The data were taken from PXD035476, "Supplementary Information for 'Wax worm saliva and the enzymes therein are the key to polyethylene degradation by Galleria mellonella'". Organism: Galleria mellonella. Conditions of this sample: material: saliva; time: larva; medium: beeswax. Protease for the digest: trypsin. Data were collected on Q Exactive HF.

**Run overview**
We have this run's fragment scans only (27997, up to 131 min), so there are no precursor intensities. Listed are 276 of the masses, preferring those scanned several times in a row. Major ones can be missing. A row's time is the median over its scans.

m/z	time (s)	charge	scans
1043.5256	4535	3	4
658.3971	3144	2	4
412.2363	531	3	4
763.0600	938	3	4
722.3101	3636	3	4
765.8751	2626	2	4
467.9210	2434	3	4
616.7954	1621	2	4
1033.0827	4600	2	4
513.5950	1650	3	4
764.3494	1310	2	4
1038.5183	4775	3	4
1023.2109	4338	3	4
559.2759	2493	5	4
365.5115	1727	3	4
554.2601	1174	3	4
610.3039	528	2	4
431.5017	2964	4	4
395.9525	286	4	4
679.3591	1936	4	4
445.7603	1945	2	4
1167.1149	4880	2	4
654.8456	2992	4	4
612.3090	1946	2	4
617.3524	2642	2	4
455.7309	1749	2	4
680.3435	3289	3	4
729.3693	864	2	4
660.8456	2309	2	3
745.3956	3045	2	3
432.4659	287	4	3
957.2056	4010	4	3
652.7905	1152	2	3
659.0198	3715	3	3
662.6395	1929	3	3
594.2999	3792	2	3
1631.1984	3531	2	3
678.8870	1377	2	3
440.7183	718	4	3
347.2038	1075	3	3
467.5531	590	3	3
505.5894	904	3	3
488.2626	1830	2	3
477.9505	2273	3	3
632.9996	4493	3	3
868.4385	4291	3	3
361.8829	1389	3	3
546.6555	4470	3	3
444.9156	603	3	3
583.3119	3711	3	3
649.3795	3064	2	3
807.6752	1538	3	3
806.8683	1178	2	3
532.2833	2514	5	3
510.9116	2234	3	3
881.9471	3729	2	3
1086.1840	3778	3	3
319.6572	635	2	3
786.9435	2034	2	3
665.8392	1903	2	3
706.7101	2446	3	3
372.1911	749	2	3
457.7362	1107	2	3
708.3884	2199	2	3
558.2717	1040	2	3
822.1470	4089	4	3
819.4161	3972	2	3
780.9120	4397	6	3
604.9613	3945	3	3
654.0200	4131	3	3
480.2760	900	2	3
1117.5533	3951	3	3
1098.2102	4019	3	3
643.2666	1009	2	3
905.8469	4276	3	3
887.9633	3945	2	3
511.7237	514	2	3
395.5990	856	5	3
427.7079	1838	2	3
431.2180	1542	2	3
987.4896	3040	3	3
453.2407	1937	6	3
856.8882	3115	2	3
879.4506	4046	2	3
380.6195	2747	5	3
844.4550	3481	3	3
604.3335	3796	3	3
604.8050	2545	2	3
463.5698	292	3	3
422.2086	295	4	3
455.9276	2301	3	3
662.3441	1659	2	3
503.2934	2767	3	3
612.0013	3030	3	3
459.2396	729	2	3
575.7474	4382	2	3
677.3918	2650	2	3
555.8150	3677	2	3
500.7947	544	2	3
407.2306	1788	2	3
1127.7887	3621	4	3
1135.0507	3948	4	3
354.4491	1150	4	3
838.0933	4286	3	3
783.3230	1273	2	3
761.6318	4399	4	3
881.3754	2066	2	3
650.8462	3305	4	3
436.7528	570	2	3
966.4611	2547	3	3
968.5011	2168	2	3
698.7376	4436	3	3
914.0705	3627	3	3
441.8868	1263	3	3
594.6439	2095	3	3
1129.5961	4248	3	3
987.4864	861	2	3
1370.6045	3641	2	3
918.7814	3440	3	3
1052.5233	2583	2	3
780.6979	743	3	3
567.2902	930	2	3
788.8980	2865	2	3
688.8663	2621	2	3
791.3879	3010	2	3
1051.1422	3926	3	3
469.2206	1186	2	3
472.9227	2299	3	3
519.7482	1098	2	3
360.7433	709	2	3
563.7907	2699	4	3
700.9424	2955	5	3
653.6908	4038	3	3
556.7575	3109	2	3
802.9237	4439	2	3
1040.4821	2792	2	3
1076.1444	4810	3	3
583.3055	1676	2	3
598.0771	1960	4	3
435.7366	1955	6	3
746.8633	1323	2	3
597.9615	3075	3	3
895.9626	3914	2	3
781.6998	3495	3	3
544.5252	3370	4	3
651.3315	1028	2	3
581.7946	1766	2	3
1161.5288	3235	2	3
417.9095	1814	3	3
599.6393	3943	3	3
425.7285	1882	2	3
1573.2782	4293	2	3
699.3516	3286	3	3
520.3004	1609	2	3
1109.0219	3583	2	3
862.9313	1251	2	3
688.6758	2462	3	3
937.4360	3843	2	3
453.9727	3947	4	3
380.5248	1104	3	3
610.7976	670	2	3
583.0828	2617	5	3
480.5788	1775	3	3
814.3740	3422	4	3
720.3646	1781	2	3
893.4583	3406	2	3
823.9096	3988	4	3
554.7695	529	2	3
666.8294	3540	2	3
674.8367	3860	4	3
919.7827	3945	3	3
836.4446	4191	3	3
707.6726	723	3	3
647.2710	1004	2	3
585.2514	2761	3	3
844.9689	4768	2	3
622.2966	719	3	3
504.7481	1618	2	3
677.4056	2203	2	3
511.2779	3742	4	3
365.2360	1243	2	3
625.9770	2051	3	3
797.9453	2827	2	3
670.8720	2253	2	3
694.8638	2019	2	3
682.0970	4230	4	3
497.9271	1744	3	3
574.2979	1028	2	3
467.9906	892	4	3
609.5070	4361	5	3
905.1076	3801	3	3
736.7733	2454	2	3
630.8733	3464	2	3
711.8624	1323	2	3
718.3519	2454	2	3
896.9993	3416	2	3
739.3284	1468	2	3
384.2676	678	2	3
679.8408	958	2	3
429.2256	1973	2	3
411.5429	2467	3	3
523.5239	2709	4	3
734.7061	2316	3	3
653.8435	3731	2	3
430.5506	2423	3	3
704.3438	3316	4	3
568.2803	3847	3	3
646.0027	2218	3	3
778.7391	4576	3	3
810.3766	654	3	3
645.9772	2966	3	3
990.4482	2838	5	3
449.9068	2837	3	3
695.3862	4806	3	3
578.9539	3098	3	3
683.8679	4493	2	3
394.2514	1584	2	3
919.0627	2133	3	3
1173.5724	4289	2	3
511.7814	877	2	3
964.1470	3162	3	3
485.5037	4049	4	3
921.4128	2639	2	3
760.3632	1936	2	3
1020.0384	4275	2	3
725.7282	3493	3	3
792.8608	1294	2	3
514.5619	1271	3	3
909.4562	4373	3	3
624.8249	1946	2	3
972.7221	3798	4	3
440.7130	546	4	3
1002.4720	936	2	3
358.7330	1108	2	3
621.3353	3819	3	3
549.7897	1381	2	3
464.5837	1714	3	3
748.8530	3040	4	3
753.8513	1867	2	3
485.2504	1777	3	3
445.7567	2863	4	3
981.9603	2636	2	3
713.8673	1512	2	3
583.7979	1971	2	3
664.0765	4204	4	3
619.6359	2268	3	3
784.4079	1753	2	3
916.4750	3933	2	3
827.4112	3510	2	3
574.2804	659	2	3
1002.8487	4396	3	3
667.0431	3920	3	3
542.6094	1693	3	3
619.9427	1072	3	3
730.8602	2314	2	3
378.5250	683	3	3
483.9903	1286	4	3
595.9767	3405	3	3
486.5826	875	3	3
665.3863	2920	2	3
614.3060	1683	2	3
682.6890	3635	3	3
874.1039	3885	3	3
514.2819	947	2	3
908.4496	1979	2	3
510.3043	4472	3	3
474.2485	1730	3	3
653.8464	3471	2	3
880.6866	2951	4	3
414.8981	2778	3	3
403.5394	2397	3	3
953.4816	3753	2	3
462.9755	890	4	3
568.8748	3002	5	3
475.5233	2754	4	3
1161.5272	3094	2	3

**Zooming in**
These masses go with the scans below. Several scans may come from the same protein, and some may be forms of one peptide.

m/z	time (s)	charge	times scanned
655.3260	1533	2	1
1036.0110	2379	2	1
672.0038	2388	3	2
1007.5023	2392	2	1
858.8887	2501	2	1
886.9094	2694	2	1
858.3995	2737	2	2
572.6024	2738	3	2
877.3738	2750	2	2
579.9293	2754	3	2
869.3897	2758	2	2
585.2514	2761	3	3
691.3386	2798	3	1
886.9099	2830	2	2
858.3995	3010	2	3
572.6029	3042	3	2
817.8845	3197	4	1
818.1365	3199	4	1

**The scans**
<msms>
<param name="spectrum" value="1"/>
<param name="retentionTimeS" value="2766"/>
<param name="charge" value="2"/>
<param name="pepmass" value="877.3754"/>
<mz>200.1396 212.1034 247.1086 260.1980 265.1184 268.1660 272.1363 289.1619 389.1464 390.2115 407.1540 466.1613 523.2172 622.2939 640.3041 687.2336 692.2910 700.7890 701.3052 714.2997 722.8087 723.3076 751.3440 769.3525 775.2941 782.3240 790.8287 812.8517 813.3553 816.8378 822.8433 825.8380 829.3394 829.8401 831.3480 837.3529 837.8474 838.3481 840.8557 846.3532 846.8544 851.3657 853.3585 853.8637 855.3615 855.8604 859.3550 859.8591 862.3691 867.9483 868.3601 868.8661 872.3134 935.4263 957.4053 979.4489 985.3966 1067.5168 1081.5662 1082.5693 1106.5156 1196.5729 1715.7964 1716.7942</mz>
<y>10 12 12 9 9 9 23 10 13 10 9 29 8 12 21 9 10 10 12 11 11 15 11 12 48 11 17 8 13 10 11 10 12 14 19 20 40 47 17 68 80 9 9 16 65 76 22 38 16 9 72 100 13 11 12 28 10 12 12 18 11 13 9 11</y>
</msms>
Ion assignments: none made
Peptide: no peptide assigned

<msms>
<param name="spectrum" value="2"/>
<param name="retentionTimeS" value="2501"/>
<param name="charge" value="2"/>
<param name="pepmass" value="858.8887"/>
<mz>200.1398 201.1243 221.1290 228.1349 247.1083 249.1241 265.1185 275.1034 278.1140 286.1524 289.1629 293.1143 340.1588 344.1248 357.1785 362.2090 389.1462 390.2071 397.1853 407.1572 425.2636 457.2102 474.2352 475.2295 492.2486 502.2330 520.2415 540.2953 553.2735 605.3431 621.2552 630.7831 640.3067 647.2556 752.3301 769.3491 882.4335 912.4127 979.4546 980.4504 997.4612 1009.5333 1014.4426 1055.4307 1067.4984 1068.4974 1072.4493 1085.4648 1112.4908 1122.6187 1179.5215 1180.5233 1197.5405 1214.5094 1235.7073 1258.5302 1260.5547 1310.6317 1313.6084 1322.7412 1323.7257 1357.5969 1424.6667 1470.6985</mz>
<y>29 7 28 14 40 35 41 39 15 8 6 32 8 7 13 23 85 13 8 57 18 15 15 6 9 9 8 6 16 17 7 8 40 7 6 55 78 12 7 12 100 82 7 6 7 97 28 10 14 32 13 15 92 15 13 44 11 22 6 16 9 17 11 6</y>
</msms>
Ion assignments: {"289.1629": "y(2)", "390.2071": "y(3)", "553.2735": "y(4)", "640.3067": "y(5)", "769.3491": "y(6)", "882.4335": "y(7)", "997.4612": "y(8)", "1068.4974": "y(9)", "1197.5405": "y(10)", "1310.6317": "y(11)", "1424.6667": "y(12)", "293.1143": "b(2)", "407.1572": "b(3)", "520.2415": "b(4)", "752.3301": "y(6)-NH3", "979.4546": "y(8)-H2O", "1179.5215": "y(10)-H2O", "1180.5233": "y(10)-NH3", "275.1034": "b(2)-H2O", "389.1462": "b(3)-H2O", "502.2330": "b(4)-H2O", "265.1185": "a(2)", "492.2486": "a(4)", "200.1398": "internal NI-CO", "228.1349": "internal NI", "278.1140": "internal YN", "357.1785": "internal NIE"}
Peptide: EYNIEAN(+0.98)IESYTNR
How sure: 99%

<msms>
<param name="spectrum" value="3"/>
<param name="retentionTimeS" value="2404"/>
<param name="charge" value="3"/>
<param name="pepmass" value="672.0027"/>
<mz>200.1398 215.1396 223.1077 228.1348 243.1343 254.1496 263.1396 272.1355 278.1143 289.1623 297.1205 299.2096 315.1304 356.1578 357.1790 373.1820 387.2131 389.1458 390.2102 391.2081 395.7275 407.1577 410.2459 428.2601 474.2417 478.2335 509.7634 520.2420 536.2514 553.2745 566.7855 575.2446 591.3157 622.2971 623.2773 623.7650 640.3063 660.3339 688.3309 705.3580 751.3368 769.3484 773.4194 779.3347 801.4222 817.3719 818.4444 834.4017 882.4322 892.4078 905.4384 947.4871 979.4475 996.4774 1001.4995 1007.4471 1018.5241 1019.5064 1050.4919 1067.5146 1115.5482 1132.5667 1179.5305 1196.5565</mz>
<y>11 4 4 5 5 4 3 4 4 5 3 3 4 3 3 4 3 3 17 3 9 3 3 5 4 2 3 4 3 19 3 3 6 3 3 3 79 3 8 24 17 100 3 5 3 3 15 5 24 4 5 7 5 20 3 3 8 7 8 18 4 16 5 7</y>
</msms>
Compared with scan 2, the neutral mass is about 297.22 Da heavier. Recurring here: that scan's y(2), y(3), y(4), y(5), y(6) and y(7).
Ion assignments: {"289.1623": "y(2)", "390.2102": "y(3)", "553.2745": "y(4)", "640.3063": "y(5)", "769.3484": "y(6)", "882.4322": "y(7)", "996.4774": "y(8)", "1067.5146": "y(9)", "1196.5565": "y(10)", "299.2096": "b(3)", "591.3157": "b(5)", "705.3580": "b(6)", "818.4444": "b(7)", "947.4871": "b(8)", "474.2417": "b(8)^2", "1018.5241": "b(9)", "509.7634": "b(9)^2", "1132.5667": "b(10)", "566.7855": "b(10)^2", "272.1355": "y(2)-NH3", "373.1820": "y(3)-NH3", "536.2514": "y(4)-NH3", "622.2971": "y(5)-H2O", "623.2773": "y(5)-NH3", "751.3368": "y(6)-H2O", "979.4475": "y(8)-NH3", "1050.4919": "y(9)-NH3", "1179.5305": "y(10)-NH3", "688.3309": "b(6)-NH3", "801.4222": "b(7)-NH3", "1001.4995": "b(9)-NH3", "1115.5482": "b(10)-NH3", "200.1398": "internal NI-CO", "215.1396": "internal IE-CO", "228.1348": "internal NI", "243.1343": "internal IE", "278.1143": "internal YN", "297.1205": "internal EAN-H2O", "315.1304": "internal EAN", "357.1790": "internal NIE", "389.1458": "internal EYN-H2O", "407.1577": "internal EYN", "478.2335": "internal GKEY", "520.2420": "internal EYNI"}
Peptide: IGKEYNIEANIESYTNR
How sure: 99%

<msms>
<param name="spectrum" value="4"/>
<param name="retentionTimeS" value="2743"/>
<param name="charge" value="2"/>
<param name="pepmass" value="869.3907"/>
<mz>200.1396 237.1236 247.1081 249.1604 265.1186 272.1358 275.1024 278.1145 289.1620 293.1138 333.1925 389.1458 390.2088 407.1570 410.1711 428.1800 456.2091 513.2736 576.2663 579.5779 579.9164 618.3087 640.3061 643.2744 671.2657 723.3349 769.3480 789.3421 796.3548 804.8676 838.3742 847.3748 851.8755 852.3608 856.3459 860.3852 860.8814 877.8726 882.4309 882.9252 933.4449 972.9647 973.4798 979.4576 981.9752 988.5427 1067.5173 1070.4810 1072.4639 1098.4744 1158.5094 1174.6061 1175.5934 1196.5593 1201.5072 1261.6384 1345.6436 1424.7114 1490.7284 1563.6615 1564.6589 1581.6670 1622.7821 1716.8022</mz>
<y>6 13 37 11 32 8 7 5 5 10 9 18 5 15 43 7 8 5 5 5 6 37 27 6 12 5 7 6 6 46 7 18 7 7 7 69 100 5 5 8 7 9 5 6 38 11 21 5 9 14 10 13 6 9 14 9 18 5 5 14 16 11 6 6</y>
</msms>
Compared with scan 2, this peptide measures about 21.00 Da heavier. Recurring here: scan 2's b(2), b(3), y(2), y(3), y(5), y(6) and y(7).
Ion assignments: {"289.1620": "y(2)", "390.2088": "y(3)", "640.3061": "y(5)", "769.3480": "y(6)", "882.4309": "y(7)", "1067.5173": "y(9)", "723.3349": "y(12)^2", "804.8676": "y(13)^2", "293.1138": "b(2)", "407.1570": "b(3)", "671.2657": "b(5)", "856.3459": "b(7)", "1098.4744": "b(9)", "1563.6615": "b(13)", "272.1358": "y(2)-NH3", "979.4576": "y(8)-NH3", "1201.5072": "y(10)-NH3", "796.3548": "y(13)-NH3^2", "275.1024": "b(2)-H2O", "389.1458": "b(3)-H2O", "265.1186": "a(2)", "643.2744": "a(5)", "1070.4810": "a(9)", "860.3852": "prec-H2O^2", "860.8814": "prec-NH3^2", "278.1145": "internal YN", "1564.6589": "b(13)+i"}
Peptide: EYNIEANIESYTNR with a sodium ion in place of a proton (+21.982 Da); the site is not settled
How sure: 90%

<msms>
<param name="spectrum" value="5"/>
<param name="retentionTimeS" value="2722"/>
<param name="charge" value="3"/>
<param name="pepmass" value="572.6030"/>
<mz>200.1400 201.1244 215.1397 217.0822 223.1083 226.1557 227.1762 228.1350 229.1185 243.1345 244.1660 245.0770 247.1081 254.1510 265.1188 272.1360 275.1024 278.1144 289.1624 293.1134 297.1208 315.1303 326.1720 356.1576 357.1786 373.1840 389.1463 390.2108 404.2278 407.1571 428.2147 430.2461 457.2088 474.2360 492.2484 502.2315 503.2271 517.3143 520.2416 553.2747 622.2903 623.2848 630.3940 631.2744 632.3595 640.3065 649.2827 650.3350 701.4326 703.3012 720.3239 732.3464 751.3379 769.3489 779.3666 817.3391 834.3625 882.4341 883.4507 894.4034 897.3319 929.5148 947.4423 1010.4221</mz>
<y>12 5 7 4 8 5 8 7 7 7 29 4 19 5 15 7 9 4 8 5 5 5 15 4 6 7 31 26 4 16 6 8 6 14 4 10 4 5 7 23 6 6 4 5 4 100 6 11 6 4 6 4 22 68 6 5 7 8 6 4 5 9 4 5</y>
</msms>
Relative to scan 2, the neutral mass is about 0.98 Da lighter. The peaks in common include scan 2's b(3), b(4), y(2), y(3), y(4), y(5), y(6) and y(7).
Ion assignments: {"289.1624": "y(2)", "390.2108": "y(3)", "553.2747": "y(4)", "640.3065": "y(5)", "769.3489": "y(6)", "882.4341": "y(7)", "293.1134": "b(2)", "407.1571": "b(3)", "520.2416": "b(4)", "649.2827": "b(5)", "720.3239": "b(6)", "834.3625": "b(7)", "947.4423": "b(8)", "272.1360": "y(2)-NH3", "373.1840": "y(3)-NH3", "622.2903": "y(5)-H2O", "623.2848": "y(5)-NH3", "751.3379": "y(6)-H2O", "275.1024": "b(2)-H2O", "389.1463": "b(3)-H2O", "502.2315": "b(4)-H2O", "631.2744": "b(5)-H2O", "703.3012": "b(6)-NH3", "817.3391": "b(7)-NH3", "265.1188": "a(2)", "492.2484": "a(4)", "200.1400": "internal NI-CO", "215.1397": "internal IE-CO", "217.0822": "internal ES", "228.1350": "internal NI", "243.1345": "internal IE", "278.1144": "internal YN", "297.1208": "internal EAN-H2O", "315.1303": "internal EAN", "357.1786": "internal NIE", "428.2147": "internal NIEA"}
Peptide: EYNIEANIESYTNR
How sure: 99%
Probable second peptide in the scan: LSHHM(+15.99)C(+57.02)DLKPLDLDGTLDEGYWPK/5 at m/z 572.08, with b(2) 201.1244, y(2) 244.1660, y(3) 430.2461, y(5) 650.3350, y(7) 894.4034, b(7) 897.3319, b(8) 1010.4221

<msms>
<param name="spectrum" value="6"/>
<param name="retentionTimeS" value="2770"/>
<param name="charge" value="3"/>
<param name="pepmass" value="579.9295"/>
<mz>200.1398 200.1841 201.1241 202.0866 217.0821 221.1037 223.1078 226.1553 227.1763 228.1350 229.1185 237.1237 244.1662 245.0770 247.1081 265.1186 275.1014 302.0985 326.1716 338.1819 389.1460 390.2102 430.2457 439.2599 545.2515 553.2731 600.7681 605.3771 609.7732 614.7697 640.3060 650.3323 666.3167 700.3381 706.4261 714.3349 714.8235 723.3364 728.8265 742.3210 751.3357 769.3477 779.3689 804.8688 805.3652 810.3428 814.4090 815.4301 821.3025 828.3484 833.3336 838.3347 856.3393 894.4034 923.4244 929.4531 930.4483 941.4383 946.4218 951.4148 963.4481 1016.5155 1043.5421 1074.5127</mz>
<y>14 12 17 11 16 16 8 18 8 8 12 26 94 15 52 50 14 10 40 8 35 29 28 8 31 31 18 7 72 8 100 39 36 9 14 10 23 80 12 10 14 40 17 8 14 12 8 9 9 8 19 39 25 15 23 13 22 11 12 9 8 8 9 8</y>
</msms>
Same neutral mass as scan 4, in a different charge state and at about the same time. Recurring here: that scan's b(7), y(3), y(5), y(6), y(12)^2 and y(13)^2.
Ion assignments: {"390.2102": "y(3)", "553.2731": "y(4)", "640.3060": "y(5)", "769.3477": "y(6)", "609.7732": "y(10)^2", "666.3167": "y(11)^2", "723.3364": "y(12)^2", "804.8688": "y(13)^2", "856.3393": "b(7)", "751.3357": "y(6)-H2O", "600.7681": "y(10)-H2O^2", "714.3349": "y(12)-H2O^2", "714.8235": "y(12)-NH3^2", "275.1014": "b(2)-H2O", "389.1460": "b(3)-H2O", "838.3347": "b(7)-H2O", "951.4148": "b(8)-H2O", "265.1186": "a(2)", "828.3484": "a(7)", "200.1398": "internal NI-CO", "217.0821": "internal ES", "228.1350": "internal NI", "805.3652": "y(13)^2+i"}
Peptide: EYNIEANIESYTNR with a sodium ion in place of a proton (+21.982 Da) (unlocalised)
How sure: 90%

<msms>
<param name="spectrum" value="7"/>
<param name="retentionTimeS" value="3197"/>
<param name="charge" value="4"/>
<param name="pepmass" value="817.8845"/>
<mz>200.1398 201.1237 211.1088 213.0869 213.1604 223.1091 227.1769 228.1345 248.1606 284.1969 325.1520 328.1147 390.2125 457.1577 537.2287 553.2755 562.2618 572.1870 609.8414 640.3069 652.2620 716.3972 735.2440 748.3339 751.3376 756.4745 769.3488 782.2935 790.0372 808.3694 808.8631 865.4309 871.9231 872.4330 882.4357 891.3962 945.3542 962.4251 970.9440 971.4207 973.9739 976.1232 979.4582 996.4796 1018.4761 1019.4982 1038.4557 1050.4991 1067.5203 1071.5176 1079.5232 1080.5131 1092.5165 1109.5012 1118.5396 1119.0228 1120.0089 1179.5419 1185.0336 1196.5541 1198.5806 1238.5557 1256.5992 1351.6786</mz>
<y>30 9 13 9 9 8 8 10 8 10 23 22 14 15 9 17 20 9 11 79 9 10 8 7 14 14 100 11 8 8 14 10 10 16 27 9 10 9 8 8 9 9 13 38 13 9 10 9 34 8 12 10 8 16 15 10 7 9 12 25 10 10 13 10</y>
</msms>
Ion assignments: {"390.2125": "y(3)", "553.2755": "y(4)", "640.3069": "y(5)", "769.3488": "y(6)", "882.4357": "y(7)", "996.4796": "y(8)", "1067.5203": "y(9)", "1196.5541": "y(10)", "228.1345": "b(2)", "979.4582": "b(16)^2", "751.3376": "y(6)-H2O", "1050.4991": "y(9)-NH3", "1179.5419": "y(10)-NH3", "211.1088": "b(2)-NH3", "325.1520": "b(3)-H2O", "537.2287": "b(5)-H2O", "652.2620": "b(6)-H2O", "782.2935": "b(7)-NH3", "945.3542": "b(8)-NH3", "970.9440": "b(16)-NH3^2", "200.1398": "a(2)", "213.0869": "internal DP", "328.1147": "internal DPD", "457.1577": "internal PDDE"}
Peptide: QVDPDDEYYKIGKEYNIEANIESYTNR via the M+2 peak
How sure: 50%
Close rivals: QVDPDDEYYKIGKEYN(+0.98)IEANIESYTNR via the M+1 peak, 40%
Deamidation and a 13C precursor both add about 1 Da.

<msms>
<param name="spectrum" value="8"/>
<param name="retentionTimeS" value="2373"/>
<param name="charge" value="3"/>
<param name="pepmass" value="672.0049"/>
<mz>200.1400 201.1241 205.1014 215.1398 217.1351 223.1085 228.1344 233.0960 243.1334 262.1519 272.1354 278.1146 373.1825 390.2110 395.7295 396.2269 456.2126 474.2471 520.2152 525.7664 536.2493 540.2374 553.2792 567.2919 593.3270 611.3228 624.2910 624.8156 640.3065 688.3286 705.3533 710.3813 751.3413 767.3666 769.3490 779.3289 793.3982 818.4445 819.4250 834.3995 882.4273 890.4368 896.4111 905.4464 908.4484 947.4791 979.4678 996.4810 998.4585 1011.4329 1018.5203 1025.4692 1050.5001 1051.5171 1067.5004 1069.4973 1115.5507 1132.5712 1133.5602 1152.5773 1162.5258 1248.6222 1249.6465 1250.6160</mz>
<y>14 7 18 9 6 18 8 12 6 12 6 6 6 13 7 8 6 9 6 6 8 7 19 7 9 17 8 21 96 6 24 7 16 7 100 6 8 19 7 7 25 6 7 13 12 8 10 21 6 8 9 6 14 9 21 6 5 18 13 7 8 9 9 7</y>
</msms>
The same precursor as scan 3. The peaks in common include scan 3's b(10), y(3), y(4), y(5), y(6), y(7), y(8) and y(9).
Ion assignments: {"390.2110": "y(3)", "553.2792": "y(4)", "640.3065": "y(5)", "769.3490": "y(6)", "882.4273": "y(7)", "996.4810": "y(8)", "1067.5004": "y(9)", "705.3533": "b(6)", "818.4445": "b(7)", "947.4791": "b(8)", "474.2471": "b(8)^2", "1018.5203": "b(9)", "1132.5712": "b(10)", "272.1354": "y(2)-NH3", "373.1825": "y(3)-NH3", "536.2493": "y(4)-NH3", "751.3413": "y(6)-H2O", "1050.5001": "y(9)-NH3", "688.3286": "b(6)-NH3", "1115.5507": "b(10)-NH3", "200.1400": "internal NI-CO", "215.1398": "internal IE-CO", "228.1344": "internal NI", "243.1334": "internal IE", "278.1146": "internal YN"}
Peptide: IGKEYNIEANIESYTNR
How sure: 99%

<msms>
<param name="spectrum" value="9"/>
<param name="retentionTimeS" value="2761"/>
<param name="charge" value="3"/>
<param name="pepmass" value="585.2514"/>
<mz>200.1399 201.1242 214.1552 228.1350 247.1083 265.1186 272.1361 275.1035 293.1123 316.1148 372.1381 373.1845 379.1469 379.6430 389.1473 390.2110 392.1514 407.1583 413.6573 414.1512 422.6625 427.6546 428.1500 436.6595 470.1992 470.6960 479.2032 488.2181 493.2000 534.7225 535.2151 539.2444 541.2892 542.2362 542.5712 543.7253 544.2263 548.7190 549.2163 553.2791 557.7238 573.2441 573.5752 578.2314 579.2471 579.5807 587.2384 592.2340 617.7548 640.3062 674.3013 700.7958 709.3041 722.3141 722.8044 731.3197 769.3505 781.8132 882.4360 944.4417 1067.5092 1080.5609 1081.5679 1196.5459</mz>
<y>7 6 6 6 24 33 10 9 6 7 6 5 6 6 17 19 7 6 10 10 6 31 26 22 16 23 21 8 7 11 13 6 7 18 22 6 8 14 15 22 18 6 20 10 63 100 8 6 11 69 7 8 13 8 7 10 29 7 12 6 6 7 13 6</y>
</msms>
Relative to scan 5, this peptide measures about 37.95 Da heavier. The peaks in common include that scan's b(2), b(3), y(3), y(4), y(5), y(6) and y(7).
Ion assignments: {"390.2110": "y(3)", "553.2791": "y(4)", "640.3062": "y(5)", "769.3505": "y(6)", "882.4360": "y(7)", "1067.5092": "y(9)", "617.7548": "y(10)^2", "674.3013": "y(11)^2", "731.3197": "y(12)^2", "542.2362": "y(13)^3", "293.1123": "b(2)", "407.1583": "b(3)", "272.1361": "y(2)-NH3", "373.1845": "y(3)-NH3", "722.3141": "y(12)-H2O^2", "722.8044": "y(12)-NH3^2", "275.1035": "b(2)-H2O", "389.1473": "b(3)-H2O", "265.1186": "a(2)", "579.2471": "prec-H2O^3", "579.5807": "prec-NH3^3", "200.1399": "internal NI-CO", "228.1350": "internal NI", "542.5712": "y(13)^3+i"}
Peptide: EYNIEANIESYTNR with a calcium ion in place of two protons (+37.947 Da); the site is not settled
How sure: 90%

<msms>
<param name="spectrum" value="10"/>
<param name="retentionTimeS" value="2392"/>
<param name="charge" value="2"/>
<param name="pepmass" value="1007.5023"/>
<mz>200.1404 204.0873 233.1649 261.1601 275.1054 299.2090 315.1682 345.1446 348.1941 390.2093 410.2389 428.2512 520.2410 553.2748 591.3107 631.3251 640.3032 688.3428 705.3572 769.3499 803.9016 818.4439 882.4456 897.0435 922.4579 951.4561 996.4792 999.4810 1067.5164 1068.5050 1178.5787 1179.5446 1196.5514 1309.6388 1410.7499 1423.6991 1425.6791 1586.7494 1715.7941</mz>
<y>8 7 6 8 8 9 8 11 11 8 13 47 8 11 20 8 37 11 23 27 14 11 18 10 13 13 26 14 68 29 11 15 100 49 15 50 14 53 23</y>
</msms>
The same neutral mass as scan 8, at another charge and at about the same time. The peaks in common include scan 8's b(7), y(3), y(4), y(5), y(6), y(7), y(8) and y(9).
Ion assignments: {"390.2093": "y(3)", "553.2748": "y(4)", "640.3032": "y(5)", "769.3499": "y(6)", "882.4456": "y(7)", "996.4792": "y(8)", "1067.5164": "y(9)", "1196.5514": "y(10)", "1309.6388": "y(11)", "1423.6991": "y(12)", "1586.7494": "y(13)", "1715.7941": "y(14)", "922.4579": "y(15)^2", "299.2090": "b(3)", "428.2512": "b(4)", "591.3107": "b(5)", "705.3572": "b(6)", "818.4439": "b(7)", "1179.5446": "y(10)-NH3", "410.2389": "b(4)-H2O", "803.9016": "b(14)-H2O^2", "315.1682": "internal GKE", "520.2410": "internal EYNI"}
Peptide: IGKEYNIEANIESYTNR
How sure: 99%

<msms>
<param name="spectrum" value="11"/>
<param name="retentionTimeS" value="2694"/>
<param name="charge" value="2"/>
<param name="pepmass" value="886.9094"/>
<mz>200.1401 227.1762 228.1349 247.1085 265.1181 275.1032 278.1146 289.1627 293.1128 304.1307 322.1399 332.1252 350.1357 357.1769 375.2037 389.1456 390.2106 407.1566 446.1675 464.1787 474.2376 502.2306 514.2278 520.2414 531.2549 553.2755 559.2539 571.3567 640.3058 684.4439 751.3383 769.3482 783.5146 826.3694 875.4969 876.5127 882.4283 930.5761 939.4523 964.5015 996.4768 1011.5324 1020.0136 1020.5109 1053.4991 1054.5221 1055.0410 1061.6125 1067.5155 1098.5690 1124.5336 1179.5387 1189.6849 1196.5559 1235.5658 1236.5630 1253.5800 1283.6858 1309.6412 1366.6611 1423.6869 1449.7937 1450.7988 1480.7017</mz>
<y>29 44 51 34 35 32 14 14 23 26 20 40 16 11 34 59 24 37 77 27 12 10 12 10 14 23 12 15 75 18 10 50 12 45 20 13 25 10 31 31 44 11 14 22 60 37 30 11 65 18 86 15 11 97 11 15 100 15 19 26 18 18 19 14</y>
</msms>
Compared with scan 5, the neutral mass is about 57.02 Da heavier. The peaks in common include that scan's b(3), b(4), y(2), y(3), y(4), y(5), y(6) and y(7).
Ion assignments: {"289.1627": "y(2)", "390.2106": "y(3)", "553.2755": "y(4)", "640.3058": "y(5)", "769.3482": "y(6)", "882.4283": "y(7)", "996.4768": "y(8)", "1067.5155": "y(9)", "1253.5800": "y(10)", "1366.6611": "y(11)", "1480.7017": "y(12)", "293.1128": "b(2)", "407.1566": "b(3)", "520.2414": "b(4)", "751.3383": "y(6)-H2O", "1235.5658": "y(10)-H2O", "275.1032": "b(2)-H2O", "389.1456": "b(3)-H2O", "502.2306": "b(4)-H2O", "265.1181": "a(2)", "357.1769": "internal NIE", "1236.5630": "y(10)-H2O+i"}
Peptide: EYNIE(+57.02)ANIESYTNR
How sure: 60%
Close rivals: EYNIEANIE(+57.02)SYTNR, 10%
Same sequence; the site is what is uncertain.

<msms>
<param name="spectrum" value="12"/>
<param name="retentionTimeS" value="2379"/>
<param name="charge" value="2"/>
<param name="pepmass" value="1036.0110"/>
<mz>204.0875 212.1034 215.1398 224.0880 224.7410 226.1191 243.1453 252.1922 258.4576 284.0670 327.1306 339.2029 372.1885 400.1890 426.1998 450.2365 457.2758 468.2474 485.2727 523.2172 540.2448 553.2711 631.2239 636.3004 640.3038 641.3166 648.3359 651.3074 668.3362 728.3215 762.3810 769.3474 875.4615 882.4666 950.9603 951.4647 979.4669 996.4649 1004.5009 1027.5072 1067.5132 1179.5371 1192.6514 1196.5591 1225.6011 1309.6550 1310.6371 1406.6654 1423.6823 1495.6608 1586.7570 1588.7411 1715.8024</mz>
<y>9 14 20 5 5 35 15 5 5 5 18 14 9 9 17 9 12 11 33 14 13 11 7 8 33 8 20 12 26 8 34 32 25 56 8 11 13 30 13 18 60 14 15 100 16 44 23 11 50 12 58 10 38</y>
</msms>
Compared with scan 8, the neutral mass is about 57.01 Da heavier. The peaks in common include scan 8's y(4), y(5), y(6), y(8) and y(9). Moved by the same mass: that scan's b(6) to 762.3810, b(7) to 875.4615, b(8) to 1004.5009.
Ion assignments: {"553.2711": "y(4)", "640.3038": "y(5)", "769.3474": "y(6)", "996.4649": "y(8)", "1067.5132": "y(9)", "1196.5591": "y(10)", "1309.6550": "y(11)", "1423.6823": "y(12)", "1586.7570": "y(13)", "1715.8024": "y(14)", "950.9603": "y(15)^2", "979.4669": "y(16)^2", "485.2727": "b(4)", "648.3359": "b(5)", "762.3810": "b(6)", "875.4615": "b(7)", "1004.5009": "b(8)", "1179.5371": "y(10)-NH3", "1406.6654": "y(12)-NH3", "339.2029": "b(3)-NH3", "468.2474": "b(4)-NH3", "457.2758": "a(4)", "1027.5072": "prec-NH3^2", "243.1453": "internal GK(+57.02)", "372.1885": "internal GK(+57.02)E", "951.4647": "y(15)^2+i"}
Peptide: IGK(+57.02)EYNIEANIESYTNR
How sure: 60%
Close rivals: (+57.02)-IGKEYNIEANIESYTNR, 15%
Same sequence; the site is what is uncertain.

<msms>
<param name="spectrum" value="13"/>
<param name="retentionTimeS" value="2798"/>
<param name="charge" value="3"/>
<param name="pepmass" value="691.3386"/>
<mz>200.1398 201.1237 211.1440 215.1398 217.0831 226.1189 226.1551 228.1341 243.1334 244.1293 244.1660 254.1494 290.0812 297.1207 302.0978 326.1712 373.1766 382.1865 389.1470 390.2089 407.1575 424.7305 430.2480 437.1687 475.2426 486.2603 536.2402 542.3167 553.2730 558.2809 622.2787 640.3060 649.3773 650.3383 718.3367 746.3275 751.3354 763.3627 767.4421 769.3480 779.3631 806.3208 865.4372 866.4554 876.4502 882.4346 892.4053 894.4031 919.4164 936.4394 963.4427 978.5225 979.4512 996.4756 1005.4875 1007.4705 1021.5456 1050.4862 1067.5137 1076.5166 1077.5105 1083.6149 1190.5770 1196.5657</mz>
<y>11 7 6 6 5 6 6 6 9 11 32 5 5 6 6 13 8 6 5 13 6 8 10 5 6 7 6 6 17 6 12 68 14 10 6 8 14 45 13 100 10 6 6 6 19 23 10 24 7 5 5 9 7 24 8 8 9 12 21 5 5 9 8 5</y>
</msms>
Compared with scan 8, this peptide measures about 58.00 Da heavier. Recurring here: scan 8's y(3), y(4), y(5), y(6), y(7), y(8) and y(9). Moved by the same mass: scan 8's b(6) to 763.3627, b(7) to 876.4502, b(8) to 1005.4875, b(9) to 1076.5166, b(10) to 1190.5770.
Ion assignments: {"390.2089": "y(3)", "553.2730": "y(4)", "640.3060": "y(5)", "769.3480": "y(6)", "882.4346": "y(7)", "996.4756": "y(8)", "1067.5137": "y(9)", "1196.5657": "y(10)", "486.2603": "b(4)", "763.3627": "b(6)", "382.1865": "b(6)^2", "876.4502": "b(7)", "1005.4875": "b(8)", "1076.5166": "b(9)", "1190.5770": "b(10)", "373.1766": "y(3)-NH3", "536.2402": "y(4)-NH3", "751.3354": "y(6)-H2O", "979.4512": "y(8)-NH3", "1050.4862": "y(9)-NH3", "746.3275": "b(6)-NH3", "200.1398": "internal NI-CO", "215.1398": "internal IE-CO", "217.0831": "internal ES", "228.1341": "internal NI", "243.1334": "internal IE", "244.1293": "internal GK(+58.01)", "389.1470": "internal EYN-H2O", "407.1575": "internal EYN", "1077.5105": "b(9)+i"}
Peptide: IGK(+58.01)EYNIEANIESYTNR
How sure: 70%

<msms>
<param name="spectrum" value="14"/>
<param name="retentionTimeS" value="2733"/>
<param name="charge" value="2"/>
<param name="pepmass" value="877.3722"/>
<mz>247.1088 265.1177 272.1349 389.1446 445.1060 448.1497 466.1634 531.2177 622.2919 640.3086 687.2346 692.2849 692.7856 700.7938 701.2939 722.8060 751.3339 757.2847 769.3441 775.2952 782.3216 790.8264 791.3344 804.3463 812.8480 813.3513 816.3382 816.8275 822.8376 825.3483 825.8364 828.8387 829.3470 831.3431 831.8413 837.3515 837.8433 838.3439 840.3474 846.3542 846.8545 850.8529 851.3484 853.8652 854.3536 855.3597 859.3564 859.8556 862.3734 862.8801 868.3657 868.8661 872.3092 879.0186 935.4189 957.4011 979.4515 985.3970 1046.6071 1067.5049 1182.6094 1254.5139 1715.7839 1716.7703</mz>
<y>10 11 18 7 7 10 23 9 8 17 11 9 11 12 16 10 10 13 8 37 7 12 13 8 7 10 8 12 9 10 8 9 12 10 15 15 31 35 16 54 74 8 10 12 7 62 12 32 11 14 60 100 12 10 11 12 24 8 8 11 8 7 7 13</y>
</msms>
Ion assignments: {"640.3086": "y(5)", "769.3441": "y(6)", "1067.5049": "y(9)", "445.1060": "b(3)", "687.2346": "b(5)", "872.3092": "b(7)", "985.3970": "b(8)", "272.1349": "y(2)-NH3", "622.2919": "y(5)-H2O", "751.3339": "y(6)-H2O", "979.4515": "y(8)-NH3", "957.4011": "a(8)", "868.3657": "prec-H2O^2", "868.8661": "prec-NH3^2"}
Peptide: EYNIEANIESYTNR with a calcium ion in place of two protons (+37.947 Da); the site is not settled
How sure: 40%

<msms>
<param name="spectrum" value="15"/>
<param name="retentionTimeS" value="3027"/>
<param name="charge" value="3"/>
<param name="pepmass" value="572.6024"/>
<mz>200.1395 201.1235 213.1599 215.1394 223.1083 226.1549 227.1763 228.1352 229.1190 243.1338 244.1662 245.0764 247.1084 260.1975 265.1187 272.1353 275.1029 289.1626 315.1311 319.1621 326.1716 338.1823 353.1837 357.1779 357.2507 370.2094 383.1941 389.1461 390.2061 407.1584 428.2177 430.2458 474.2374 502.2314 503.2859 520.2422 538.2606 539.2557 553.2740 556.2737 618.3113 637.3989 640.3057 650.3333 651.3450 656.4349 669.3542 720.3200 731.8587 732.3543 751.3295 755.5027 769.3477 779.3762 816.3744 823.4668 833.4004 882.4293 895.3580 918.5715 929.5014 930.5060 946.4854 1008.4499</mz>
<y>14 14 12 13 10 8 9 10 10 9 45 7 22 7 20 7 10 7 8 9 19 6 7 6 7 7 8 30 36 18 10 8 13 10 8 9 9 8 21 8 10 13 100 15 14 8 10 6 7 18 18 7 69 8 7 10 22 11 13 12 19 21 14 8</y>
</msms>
The same precursor as scan 5, but 5 min later. Recurring here: that scan's b(4), b(6), y(2), y(3), y(4), y(5), y(6) and y(7).
Ion assignments: {"289.1626": "y(2)", "390.2061": "y(3)", "553.2740": "y(4)", "640.3057": "y(5)", "769.3477": "y(6)", "882.4293": "y(7)", "407.1584": "b(3)", "520.2422": "b(4)", "720.3200": "b(6)", "272.1353": "y(2)-NH3", "275.1029": "b(2)-H2O", "389.1461": "b(3)-H2O", "502.2314": "b(4)-H2O", "265.1187": "a(2)", "315.1311": "internal EAN", "357.1779": "internal NIE", "428.2177": "internal NIEA"}
Peptide: EYNIEANIESYTNR
How sure: 99%

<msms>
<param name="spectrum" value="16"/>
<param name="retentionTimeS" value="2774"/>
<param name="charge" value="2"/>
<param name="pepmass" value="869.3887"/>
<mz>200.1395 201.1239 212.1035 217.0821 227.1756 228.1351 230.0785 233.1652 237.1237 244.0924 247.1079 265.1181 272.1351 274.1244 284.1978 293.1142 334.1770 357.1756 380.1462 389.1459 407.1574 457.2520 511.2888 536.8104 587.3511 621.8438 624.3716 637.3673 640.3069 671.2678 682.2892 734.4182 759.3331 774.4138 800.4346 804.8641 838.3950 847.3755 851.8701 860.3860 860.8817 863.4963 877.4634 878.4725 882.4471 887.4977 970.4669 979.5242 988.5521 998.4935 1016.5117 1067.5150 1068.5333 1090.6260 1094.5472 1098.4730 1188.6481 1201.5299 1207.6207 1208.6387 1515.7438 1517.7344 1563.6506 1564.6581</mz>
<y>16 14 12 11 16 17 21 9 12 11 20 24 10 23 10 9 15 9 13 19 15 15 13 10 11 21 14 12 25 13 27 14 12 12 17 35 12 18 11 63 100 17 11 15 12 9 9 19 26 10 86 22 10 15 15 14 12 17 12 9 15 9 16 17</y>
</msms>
Same precursor as scan 4. Recurring here: scan 4's b(2), b(3), b(5), b(9), b(13), y(5), y(9) and y(13)^2.
Ion assignments: {"640.3069": "y(5)", "1067.5150": "y(9)", "804.8641": "y(13)^2", "293.1142": "b(2)", "407.1574": "b(3)", "671.2678": "b(5)", "1098.4730": "b(9)", "1563.6506": "b(13)", "272.1351": "y(2)-NH3", "389.1459": "b(3)-H2O", "265.1181": "a(2)", "860.3860": "prec-H2O^2", "860.8817": "prec-NH3^2", "357.1756": "internal NIE", "380.1462": "internal ESY", "1564.6581": "b(13)+i"}
Peptide: EYNIEANIESYTNR with a sodium ion in place of a proton (+21.982 Da); the site is not settled
How sure: 90%

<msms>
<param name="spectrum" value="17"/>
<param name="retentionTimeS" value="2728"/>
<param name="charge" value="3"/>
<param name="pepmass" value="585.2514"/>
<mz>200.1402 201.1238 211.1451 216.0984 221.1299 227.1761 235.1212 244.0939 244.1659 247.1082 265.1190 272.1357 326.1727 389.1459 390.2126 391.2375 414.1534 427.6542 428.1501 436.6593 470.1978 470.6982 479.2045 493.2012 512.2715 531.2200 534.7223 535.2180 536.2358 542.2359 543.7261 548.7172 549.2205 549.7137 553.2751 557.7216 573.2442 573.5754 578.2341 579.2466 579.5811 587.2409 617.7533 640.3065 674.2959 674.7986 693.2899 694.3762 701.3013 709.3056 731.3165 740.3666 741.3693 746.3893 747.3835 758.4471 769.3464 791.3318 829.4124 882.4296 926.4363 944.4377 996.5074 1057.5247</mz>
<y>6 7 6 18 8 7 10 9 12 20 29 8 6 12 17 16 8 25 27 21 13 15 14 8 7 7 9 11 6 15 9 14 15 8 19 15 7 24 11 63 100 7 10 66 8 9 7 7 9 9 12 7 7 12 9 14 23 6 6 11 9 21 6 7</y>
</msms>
The same precursor as scan 9. The peaks in common include scan 9's y(4), y(5), y(6), y(7), y(10)^2, y(11)^2, y(12)^2 and y(13)^3.
Ion assignments: {"390.2126": "y(3)", "553.2751": "y(4)", "640.3065": "y(5)", "769.3464": "y(6)", "882.4296": "y(7)", "617.7533": "y(10)^2", "674.2959": "y(11)^2", "731.3165": "y(12)^2", "542.2359": "y(13)^3", "272.1357": "y(2)-NH3", "389.1459": "b(3)-H2O", "265.1190": "a(2)", "579.2466": "prec-H2O^3", "216.0984": "internal TN", "579.5811": "prec-H2O^3+i", "674.7986": "y(11)^2+i"}
Peptide: EYNIEANIESYTNR and a calcium ion in place of two protons (+37.947 Da), position not fixed by the fragments
How sure: 90%

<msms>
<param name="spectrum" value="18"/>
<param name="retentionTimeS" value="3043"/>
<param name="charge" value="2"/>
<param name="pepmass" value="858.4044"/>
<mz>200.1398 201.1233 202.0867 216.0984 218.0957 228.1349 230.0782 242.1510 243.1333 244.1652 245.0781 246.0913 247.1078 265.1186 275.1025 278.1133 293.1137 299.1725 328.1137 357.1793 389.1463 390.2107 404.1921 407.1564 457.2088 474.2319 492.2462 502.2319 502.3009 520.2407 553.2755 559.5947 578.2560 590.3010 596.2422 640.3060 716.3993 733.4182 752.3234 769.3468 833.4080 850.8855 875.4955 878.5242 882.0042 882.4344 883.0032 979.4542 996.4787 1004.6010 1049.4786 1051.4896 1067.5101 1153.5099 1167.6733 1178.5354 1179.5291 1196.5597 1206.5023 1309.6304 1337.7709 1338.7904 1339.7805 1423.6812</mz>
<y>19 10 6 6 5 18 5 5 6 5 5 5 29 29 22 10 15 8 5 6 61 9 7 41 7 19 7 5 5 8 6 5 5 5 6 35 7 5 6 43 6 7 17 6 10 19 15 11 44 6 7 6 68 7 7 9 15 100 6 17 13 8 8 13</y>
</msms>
Same neutral mass as scan 5, at another charge, but 5 min later. The peaks in common include scan 5's b(2), b(3), b(4), y(3), y(4), y(5), y(6) and y(7).
Ion assignments: {"390.2107": "y(3)", "553.2755": "y(4)", "640.3060": "y(5)", "769.3468": "y(6)", "882.4344": "y(7)", "996.4787": "y(8)", "1067.5101": "y(9)", "1196.5597": "y(10)", "1309.6304": "y(11)", "1423.6812": "y(12)", "293.1137": "b(2)", "407.1564": "b(3)", "520.2407": "b(4)", "752.3234": "y(6)-NH3", "979.4542": "y(8)-NH3", "1178.5354": "y(10)-H2O", "1179.5291": "y(10)-NH3", "275.1025": "b(2)-H2O", "389.1463": "b(3)-H2O", "502.2319": "b(4)-H2O", "265.1186": "a(2)", "492.2462": "a(4)", "200.1398": "internal NI-CO", "216.0984": "internal TN", "228.1349": "internal NI", "243.1333": "internal IE", "278.1133": "internal YN", "299.1725": "internal ANI", "357.1793": "internal NIE"}
Peptide: EYNIEANIESYTNR
How sure: 99%

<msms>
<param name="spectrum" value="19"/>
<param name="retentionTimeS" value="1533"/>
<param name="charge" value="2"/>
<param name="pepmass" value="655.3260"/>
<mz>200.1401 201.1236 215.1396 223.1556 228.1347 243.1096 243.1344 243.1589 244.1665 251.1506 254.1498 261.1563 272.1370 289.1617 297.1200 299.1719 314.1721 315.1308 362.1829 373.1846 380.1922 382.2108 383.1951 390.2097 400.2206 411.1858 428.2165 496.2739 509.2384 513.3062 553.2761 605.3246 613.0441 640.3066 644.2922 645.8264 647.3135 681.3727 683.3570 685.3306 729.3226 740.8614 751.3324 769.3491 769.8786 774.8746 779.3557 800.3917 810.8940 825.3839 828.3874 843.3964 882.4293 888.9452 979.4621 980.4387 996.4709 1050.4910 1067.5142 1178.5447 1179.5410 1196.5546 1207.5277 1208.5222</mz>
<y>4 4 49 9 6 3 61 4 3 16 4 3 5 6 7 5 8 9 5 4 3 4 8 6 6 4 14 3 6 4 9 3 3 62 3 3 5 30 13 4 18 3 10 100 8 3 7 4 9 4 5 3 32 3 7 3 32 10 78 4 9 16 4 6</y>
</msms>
Compared with scan 15, the neutral mass is about 406.15 Da lighter. The peaks in common include scan 15's y(2), y(3), y(4), y(5), y(6) and y(7). Shifted by that mass: scan 15's b(6) to 314.1721 (b(3) here).
Ion assignments: {"289.1617": "y(2)", "390.2097": "y(3)", "553.2761": "y(4)", "640.3066": "y(5)", "769.3491": "y(6)", "882.4293": "y(7)", "996.4709": "y(8)", "1067.5142": "y(9)", "1196.5546": "y(10)", "243.1344": "b(2)", "314.1721": "b(3)", "428.2165": "b(4)", "272.1370": "y(2)-NH3", "373.1846": "y(3)-NH3", "751.3324": "y(6)-H2O", "1050.4910": "y(9)-NH3", "1178.5447": "y(10)-H2O", "1179.5410": "y(10)-NH3", "411.1858": "b(4)-NH3", "215.1396": "a(2)", "400.2206": "a(4)", "200.1401": "internal NI-CO", "228.1347": "internal NI", "297.1200": "internal EAN-H2O", "299.1719": "internal ANI", "315.1308": "internal EAN"}
Peptide: IEANIESYTNR
How sure: 99%

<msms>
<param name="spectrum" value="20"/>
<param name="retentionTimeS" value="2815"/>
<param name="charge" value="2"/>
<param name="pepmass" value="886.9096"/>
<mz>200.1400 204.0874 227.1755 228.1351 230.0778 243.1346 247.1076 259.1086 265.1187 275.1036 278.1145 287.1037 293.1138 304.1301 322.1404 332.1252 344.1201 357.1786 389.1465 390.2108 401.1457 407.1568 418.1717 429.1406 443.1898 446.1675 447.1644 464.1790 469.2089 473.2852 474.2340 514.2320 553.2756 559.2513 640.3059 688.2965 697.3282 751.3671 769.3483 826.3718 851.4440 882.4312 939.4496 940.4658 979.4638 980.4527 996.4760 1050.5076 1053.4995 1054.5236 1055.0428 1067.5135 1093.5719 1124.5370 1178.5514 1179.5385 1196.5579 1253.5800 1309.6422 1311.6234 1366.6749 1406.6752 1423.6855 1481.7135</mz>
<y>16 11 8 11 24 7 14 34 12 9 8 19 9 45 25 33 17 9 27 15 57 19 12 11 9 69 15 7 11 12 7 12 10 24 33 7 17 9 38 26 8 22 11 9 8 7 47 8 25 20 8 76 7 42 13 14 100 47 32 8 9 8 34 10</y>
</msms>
Relative to scan 18, this peptide measures about 57.01 Da heavier. Shared peaks include that scan's y(5), y(6), y(7), y(8), y(9), y(10), y(11) and y(12). Shifted by that mass: scan 18's b(3) to 464.1790.
Ion assignments: {"390.2108": "y(3)", "553.2756": "y(4)", "640.3059": "y(5)", "769.3483": "y(6)", "882.4312": "y(7)", "996.4760": "y(8)", "1067.5135": "y(9)", "1196.5579": "y(10)", "1309.6422": "y(11)", "1423.6855": "y(12)", "464.1790": "b(3)", "1178.5514": "y(10)-H2O", "1179.5385": "y(10)-NH3", "332.1252": "b(2)-H2O", "446.1675": "b(3)-H2O", "559.2513": "b(4)-H2O", "688.2965": "b(5)-H2O", "322.1404": "a(2)", "200.1400": "internal NI-CO", "228.1351": "internal NI", "243.1346": "internal IE", "247.1076": "internal YT-H2O", "265.1187": "internal YT", "278.1145": "internal YN", "357.1786": "internal NIE"}
Peptide: E(+57.02)YNIEANIESYTNR
How sure: 65%
Close rivals: (+57.02)-EYNIEANIESYTNR, 5%
Same sequence; the site is what is uncertain.

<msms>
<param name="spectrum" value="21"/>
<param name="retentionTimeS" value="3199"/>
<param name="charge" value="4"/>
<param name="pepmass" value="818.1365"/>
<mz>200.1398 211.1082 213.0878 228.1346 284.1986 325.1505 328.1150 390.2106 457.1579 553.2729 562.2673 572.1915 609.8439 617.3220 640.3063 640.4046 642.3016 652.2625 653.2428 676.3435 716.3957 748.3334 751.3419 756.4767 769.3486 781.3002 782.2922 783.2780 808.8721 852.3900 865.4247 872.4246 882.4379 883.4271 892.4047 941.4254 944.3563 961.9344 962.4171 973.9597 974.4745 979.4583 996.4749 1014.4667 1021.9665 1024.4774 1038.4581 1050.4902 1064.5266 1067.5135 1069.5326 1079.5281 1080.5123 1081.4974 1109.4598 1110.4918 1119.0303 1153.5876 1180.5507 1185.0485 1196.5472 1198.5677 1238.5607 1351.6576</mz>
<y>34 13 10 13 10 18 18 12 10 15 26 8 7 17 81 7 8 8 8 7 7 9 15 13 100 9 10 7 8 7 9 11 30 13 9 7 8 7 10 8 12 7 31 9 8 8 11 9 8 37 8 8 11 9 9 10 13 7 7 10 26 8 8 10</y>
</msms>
Ion assignments: {"390.2106": "y(3)", "553.2729": "y(4)", "640.3063": "y(5)", "769.3486": "y(6)", "882.4379": "y(7)", "996.4749": "y(8)", "1067.5135": "y(9)", "1196.5472": "y(10)", "228.1346": "b(2)", "751.3419": "y(6)-H2O", "1050.4902": "y(9)-NH3", "211.1082": "b(2)-NH3", "325.1505": "b(3)-H2O", "652.2625": "b(6)-H2O", "653.2428": "b(6)-NH3", "781.3002": "b(7)-H2O", "782.2922": "b(7)-NH3", "944.3563": "b(8)-H2O", "200.1398": "a(2)", "213.0878": "internal DP", "328.1150": "internal DPD", "457.1579": "internal PDDE"}
Peptide: QVDPDDEYYKIGKEYNIEANIESYTNR via the M+3 peak
How sure: 60%
Close rivals: QVDPDDEYYKIGKEYN(+0.98)IEANIESYTNR via the M+2 peak, 30%
Deamidation and a 13C precursor both add about 1 Da.

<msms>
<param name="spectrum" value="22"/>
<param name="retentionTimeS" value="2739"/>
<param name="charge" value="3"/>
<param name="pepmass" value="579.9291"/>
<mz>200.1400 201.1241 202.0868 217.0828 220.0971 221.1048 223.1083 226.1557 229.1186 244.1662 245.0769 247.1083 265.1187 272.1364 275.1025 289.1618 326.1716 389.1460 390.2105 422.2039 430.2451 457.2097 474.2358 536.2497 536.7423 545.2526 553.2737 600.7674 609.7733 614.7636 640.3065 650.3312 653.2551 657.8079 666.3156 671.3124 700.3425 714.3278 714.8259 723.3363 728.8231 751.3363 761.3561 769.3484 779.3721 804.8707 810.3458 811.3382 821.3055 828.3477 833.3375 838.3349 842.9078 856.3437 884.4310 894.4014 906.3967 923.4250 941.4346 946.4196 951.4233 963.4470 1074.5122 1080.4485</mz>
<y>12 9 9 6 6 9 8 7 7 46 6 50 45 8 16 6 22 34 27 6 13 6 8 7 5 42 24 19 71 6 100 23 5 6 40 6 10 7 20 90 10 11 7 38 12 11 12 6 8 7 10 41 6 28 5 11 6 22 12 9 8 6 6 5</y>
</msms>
The same precursor as scan 6. Recurring here: scan 6's y(3), y(4), y(5), y(6), y(10)^2, y(11)^2, y(12)^2 and y(13)^2.
Ion assignments: {"289.1618": "y(2)", "390.2105": "y(3)", "553.2737": "y(4)", "640.3065": "y(5)", "769.3484": "y(6)", "609.7733": "y(10)^2", "666.3156": "y(11)^2", "723.3363": "y(12)^2", "804.8707": "y(13)^2", "856.3437": "b(7)", "272.1364": "y(2)-NH3", "536.2497": "y(4)-NH3", "751.3363": "y(6)-H2O", "600.7674": "y(10)-H2O^2", "657.8079": "y(11)-NH3^2", "714.3278": "y(12)-H2O^2", "714.8259": "y(12)-NH3^2", "275.1025": "b(2)-H2O", "389.1460": "b(3)-H2O", "653.2551": "b(5)-H2O", "838.3349": "b(7)-H2O", "951.4233": "b(8)-H2O", "265.1187": "a(2)", "828.3477": "a(7)", "217.0828": "internal ES"}
Peptide: EYNIEANIESYTNR and a sodium ion in place of a proton (+21.982 Da), position not fixed by the fragments
How sure: 90%

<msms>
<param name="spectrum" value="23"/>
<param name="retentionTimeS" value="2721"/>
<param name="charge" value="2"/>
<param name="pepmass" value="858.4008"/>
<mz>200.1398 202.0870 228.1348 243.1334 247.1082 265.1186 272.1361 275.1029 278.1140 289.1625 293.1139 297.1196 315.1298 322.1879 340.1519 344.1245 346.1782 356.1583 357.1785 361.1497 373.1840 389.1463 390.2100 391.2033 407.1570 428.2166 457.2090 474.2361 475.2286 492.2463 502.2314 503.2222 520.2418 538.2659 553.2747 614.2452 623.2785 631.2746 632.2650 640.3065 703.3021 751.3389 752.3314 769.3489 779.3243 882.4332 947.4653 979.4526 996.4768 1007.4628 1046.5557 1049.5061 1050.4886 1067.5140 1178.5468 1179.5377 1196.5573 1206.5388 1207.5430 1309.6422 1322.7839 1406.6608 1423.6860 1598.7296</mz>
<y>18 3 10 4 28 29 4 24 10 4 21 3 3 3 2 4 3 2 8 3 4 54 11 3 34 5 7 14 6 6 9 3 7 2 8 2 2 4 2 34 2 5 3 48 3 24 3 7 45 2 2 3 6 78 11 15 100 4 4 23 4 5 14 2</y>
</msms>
The same neutral mass as scan 5, in a different charge state and at about the same time. Shared peaks include scan 5's b(3), b(4), y(2), y(3), y(4), y(5), y(6) and y(7).
Ion assignments: {"289.1625": "y(2)", "390.2100": "y(3)", "553.2747": "y(4)", "640.3065": "y(5)", "769.3489": "y(6)", "882.4332": "y(7)", "996.4768": "y(8)", "1067.5140": "y(9)", "1196.5573": "y(10)", "1309.6422": "y(11)", "1423.6860": "y(12)", "293.1139": "b(2)", "407.1570": "b(3)", "520.2418": "b(4)", "272.1361": "y(2)-NH3", "373.1840": "y(3)-NH3", "623.2785": "y(5)-NH3", "751.3389": "y(6)-H2O", "979.4526": "y(8)-NH3", "1049.5061": "y(9)-H2O", "1050.4886": "y(9)-NH3", "1178.5468": "y(10)-H2O", "1179.5377": "y(10)-NH3", "1406.6608": "y(12)-NH3", "275.1029": "b(2)-H2O", "389.1463": "b(3)-H2O", "502.2314": "b(4)-H2O", "631.2746": "b(5)-H2O", "265.1186": "a(2)", "492.2463": "a(4)", "200.1398": "internal NI-CO", "228.1348": "internal NI", "243.1334": "internal IE", "278.1140": "internal YN", "297.1196": "internal EAN-H2O", "315.1298": "internal EAN", "357.1785": "internal NIE", "428.2166": "internal NIEA"}
Peptide: EYNIEANIESYTNR
How sure: 99%

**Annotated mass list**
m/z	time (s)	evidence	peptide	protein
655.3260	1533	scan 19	IEANIESYTNR	a variant or close relative of Arylphorin-like (A0ABM3N0F0)
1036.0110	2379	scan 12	IGK(+57.02)EYNIEANIESYTNR (uncertain)	a variant or close relative of Arylphorin-like (A0ABM3N0F0), if the peptide is right
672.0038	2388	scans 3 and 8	IGKEYNIEANIESYTNR	a variant or close relative of Arylphorin-like (A0ABM3N0F0)
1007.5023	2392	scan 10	IGKEYNIEANIESYTNR	a variant or close relative of Arylphorin-like (A0ABM3N0F0)
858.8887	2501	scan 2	EYNIEAN(+0.98)IESYTNR	a variant or close relative of Arylphorin-like (A0ABM3N0F0)
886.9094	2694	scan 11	EYNIE(+57.02)ANIESYTNR (uncertain)	a variant or close relative of Arylphorin-like (A0ABM3N0F0), if the peptide is right
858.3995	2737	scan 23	EYNIEANIESYTNR	a variant or close relative of Arylphorin-like (A0ABM3N0F0)
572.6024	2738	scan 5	EYNIEANIESYTNR	a variant or close relative of Arylphorin-like (A0ABM3N0F0)
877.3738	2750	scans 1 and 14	EYNIEANIESYTNR with a calcium ion in place of two protons (+37.947 Da) (unlocalised) (only a guess)	a variant or close relative of Arylphorin-like (A0ABM3N0F0), if the peptide is right
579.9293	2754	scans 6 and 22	EYNIEANIESYTNR plus a sodium ion in place of a proton (+21.982 Da), site not determined	a variant or close relative of Arylphorin-like (A0ABM3N0F0)
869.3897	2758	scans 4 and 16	EYNIEANIESYTNR with a sodium ion in place of a proton (+21.982 Da) (unlocalised)	a variant or close relative of Arylphorin-like (A0ABM3N0F0)
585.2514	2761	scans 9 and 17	EYNIEANIESYTNR + a calcium ion in place of two protons (+37.947 Da) (site open)	a variant or close relative of Arylphorin-like (A0ABM3N0F0)
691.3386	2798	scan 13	IGK(+58.01)EYNIEANIESYTNR (uncertain)	a variant or close relative of Arylphorin-like (A0ABM3N0F0), if the peptide is right
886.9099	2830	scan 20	E(+57.02)YNIEANIESYTNR (uncertain)	a variant or close relative of Arylphorin-like (A0ABM3N0F0), if the peptide is right
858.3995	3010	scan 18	EYNIEANIESYTNR	a variant or close relative of Arylphorin-like (A0ABM3N0F0)
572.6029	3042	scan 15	EYNIEANIESYTNR	a variant or close relative of Arylphorin-like (A0ABM3N0F0)
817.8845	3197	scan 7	QVDPDDEYYKIGKEYNIEANIESYTNR via the M+2 peak (uncertain)	a variant or close relative of Arylphorin-like (A0ABM3N0F0)
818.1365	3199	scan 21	QVDPDDEYYKIGKEYNIEANIESYTNR via the M+3 peak (uncertain)	a variant or close relative of Arylphorin-like (A0ABM3N0F0)

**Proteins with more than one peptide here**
- Scans 2, 3, 4, 5, 6, 7, 8, 9, 10, 15, 16, 17, 18, 19, 21, 22 and 23: 4 peptides of Arylphorin-like (LOC113516215, A0ABM3N0F0) or of its close relatives. Scans 11, 12, 13, 14 and 20 may belong here too.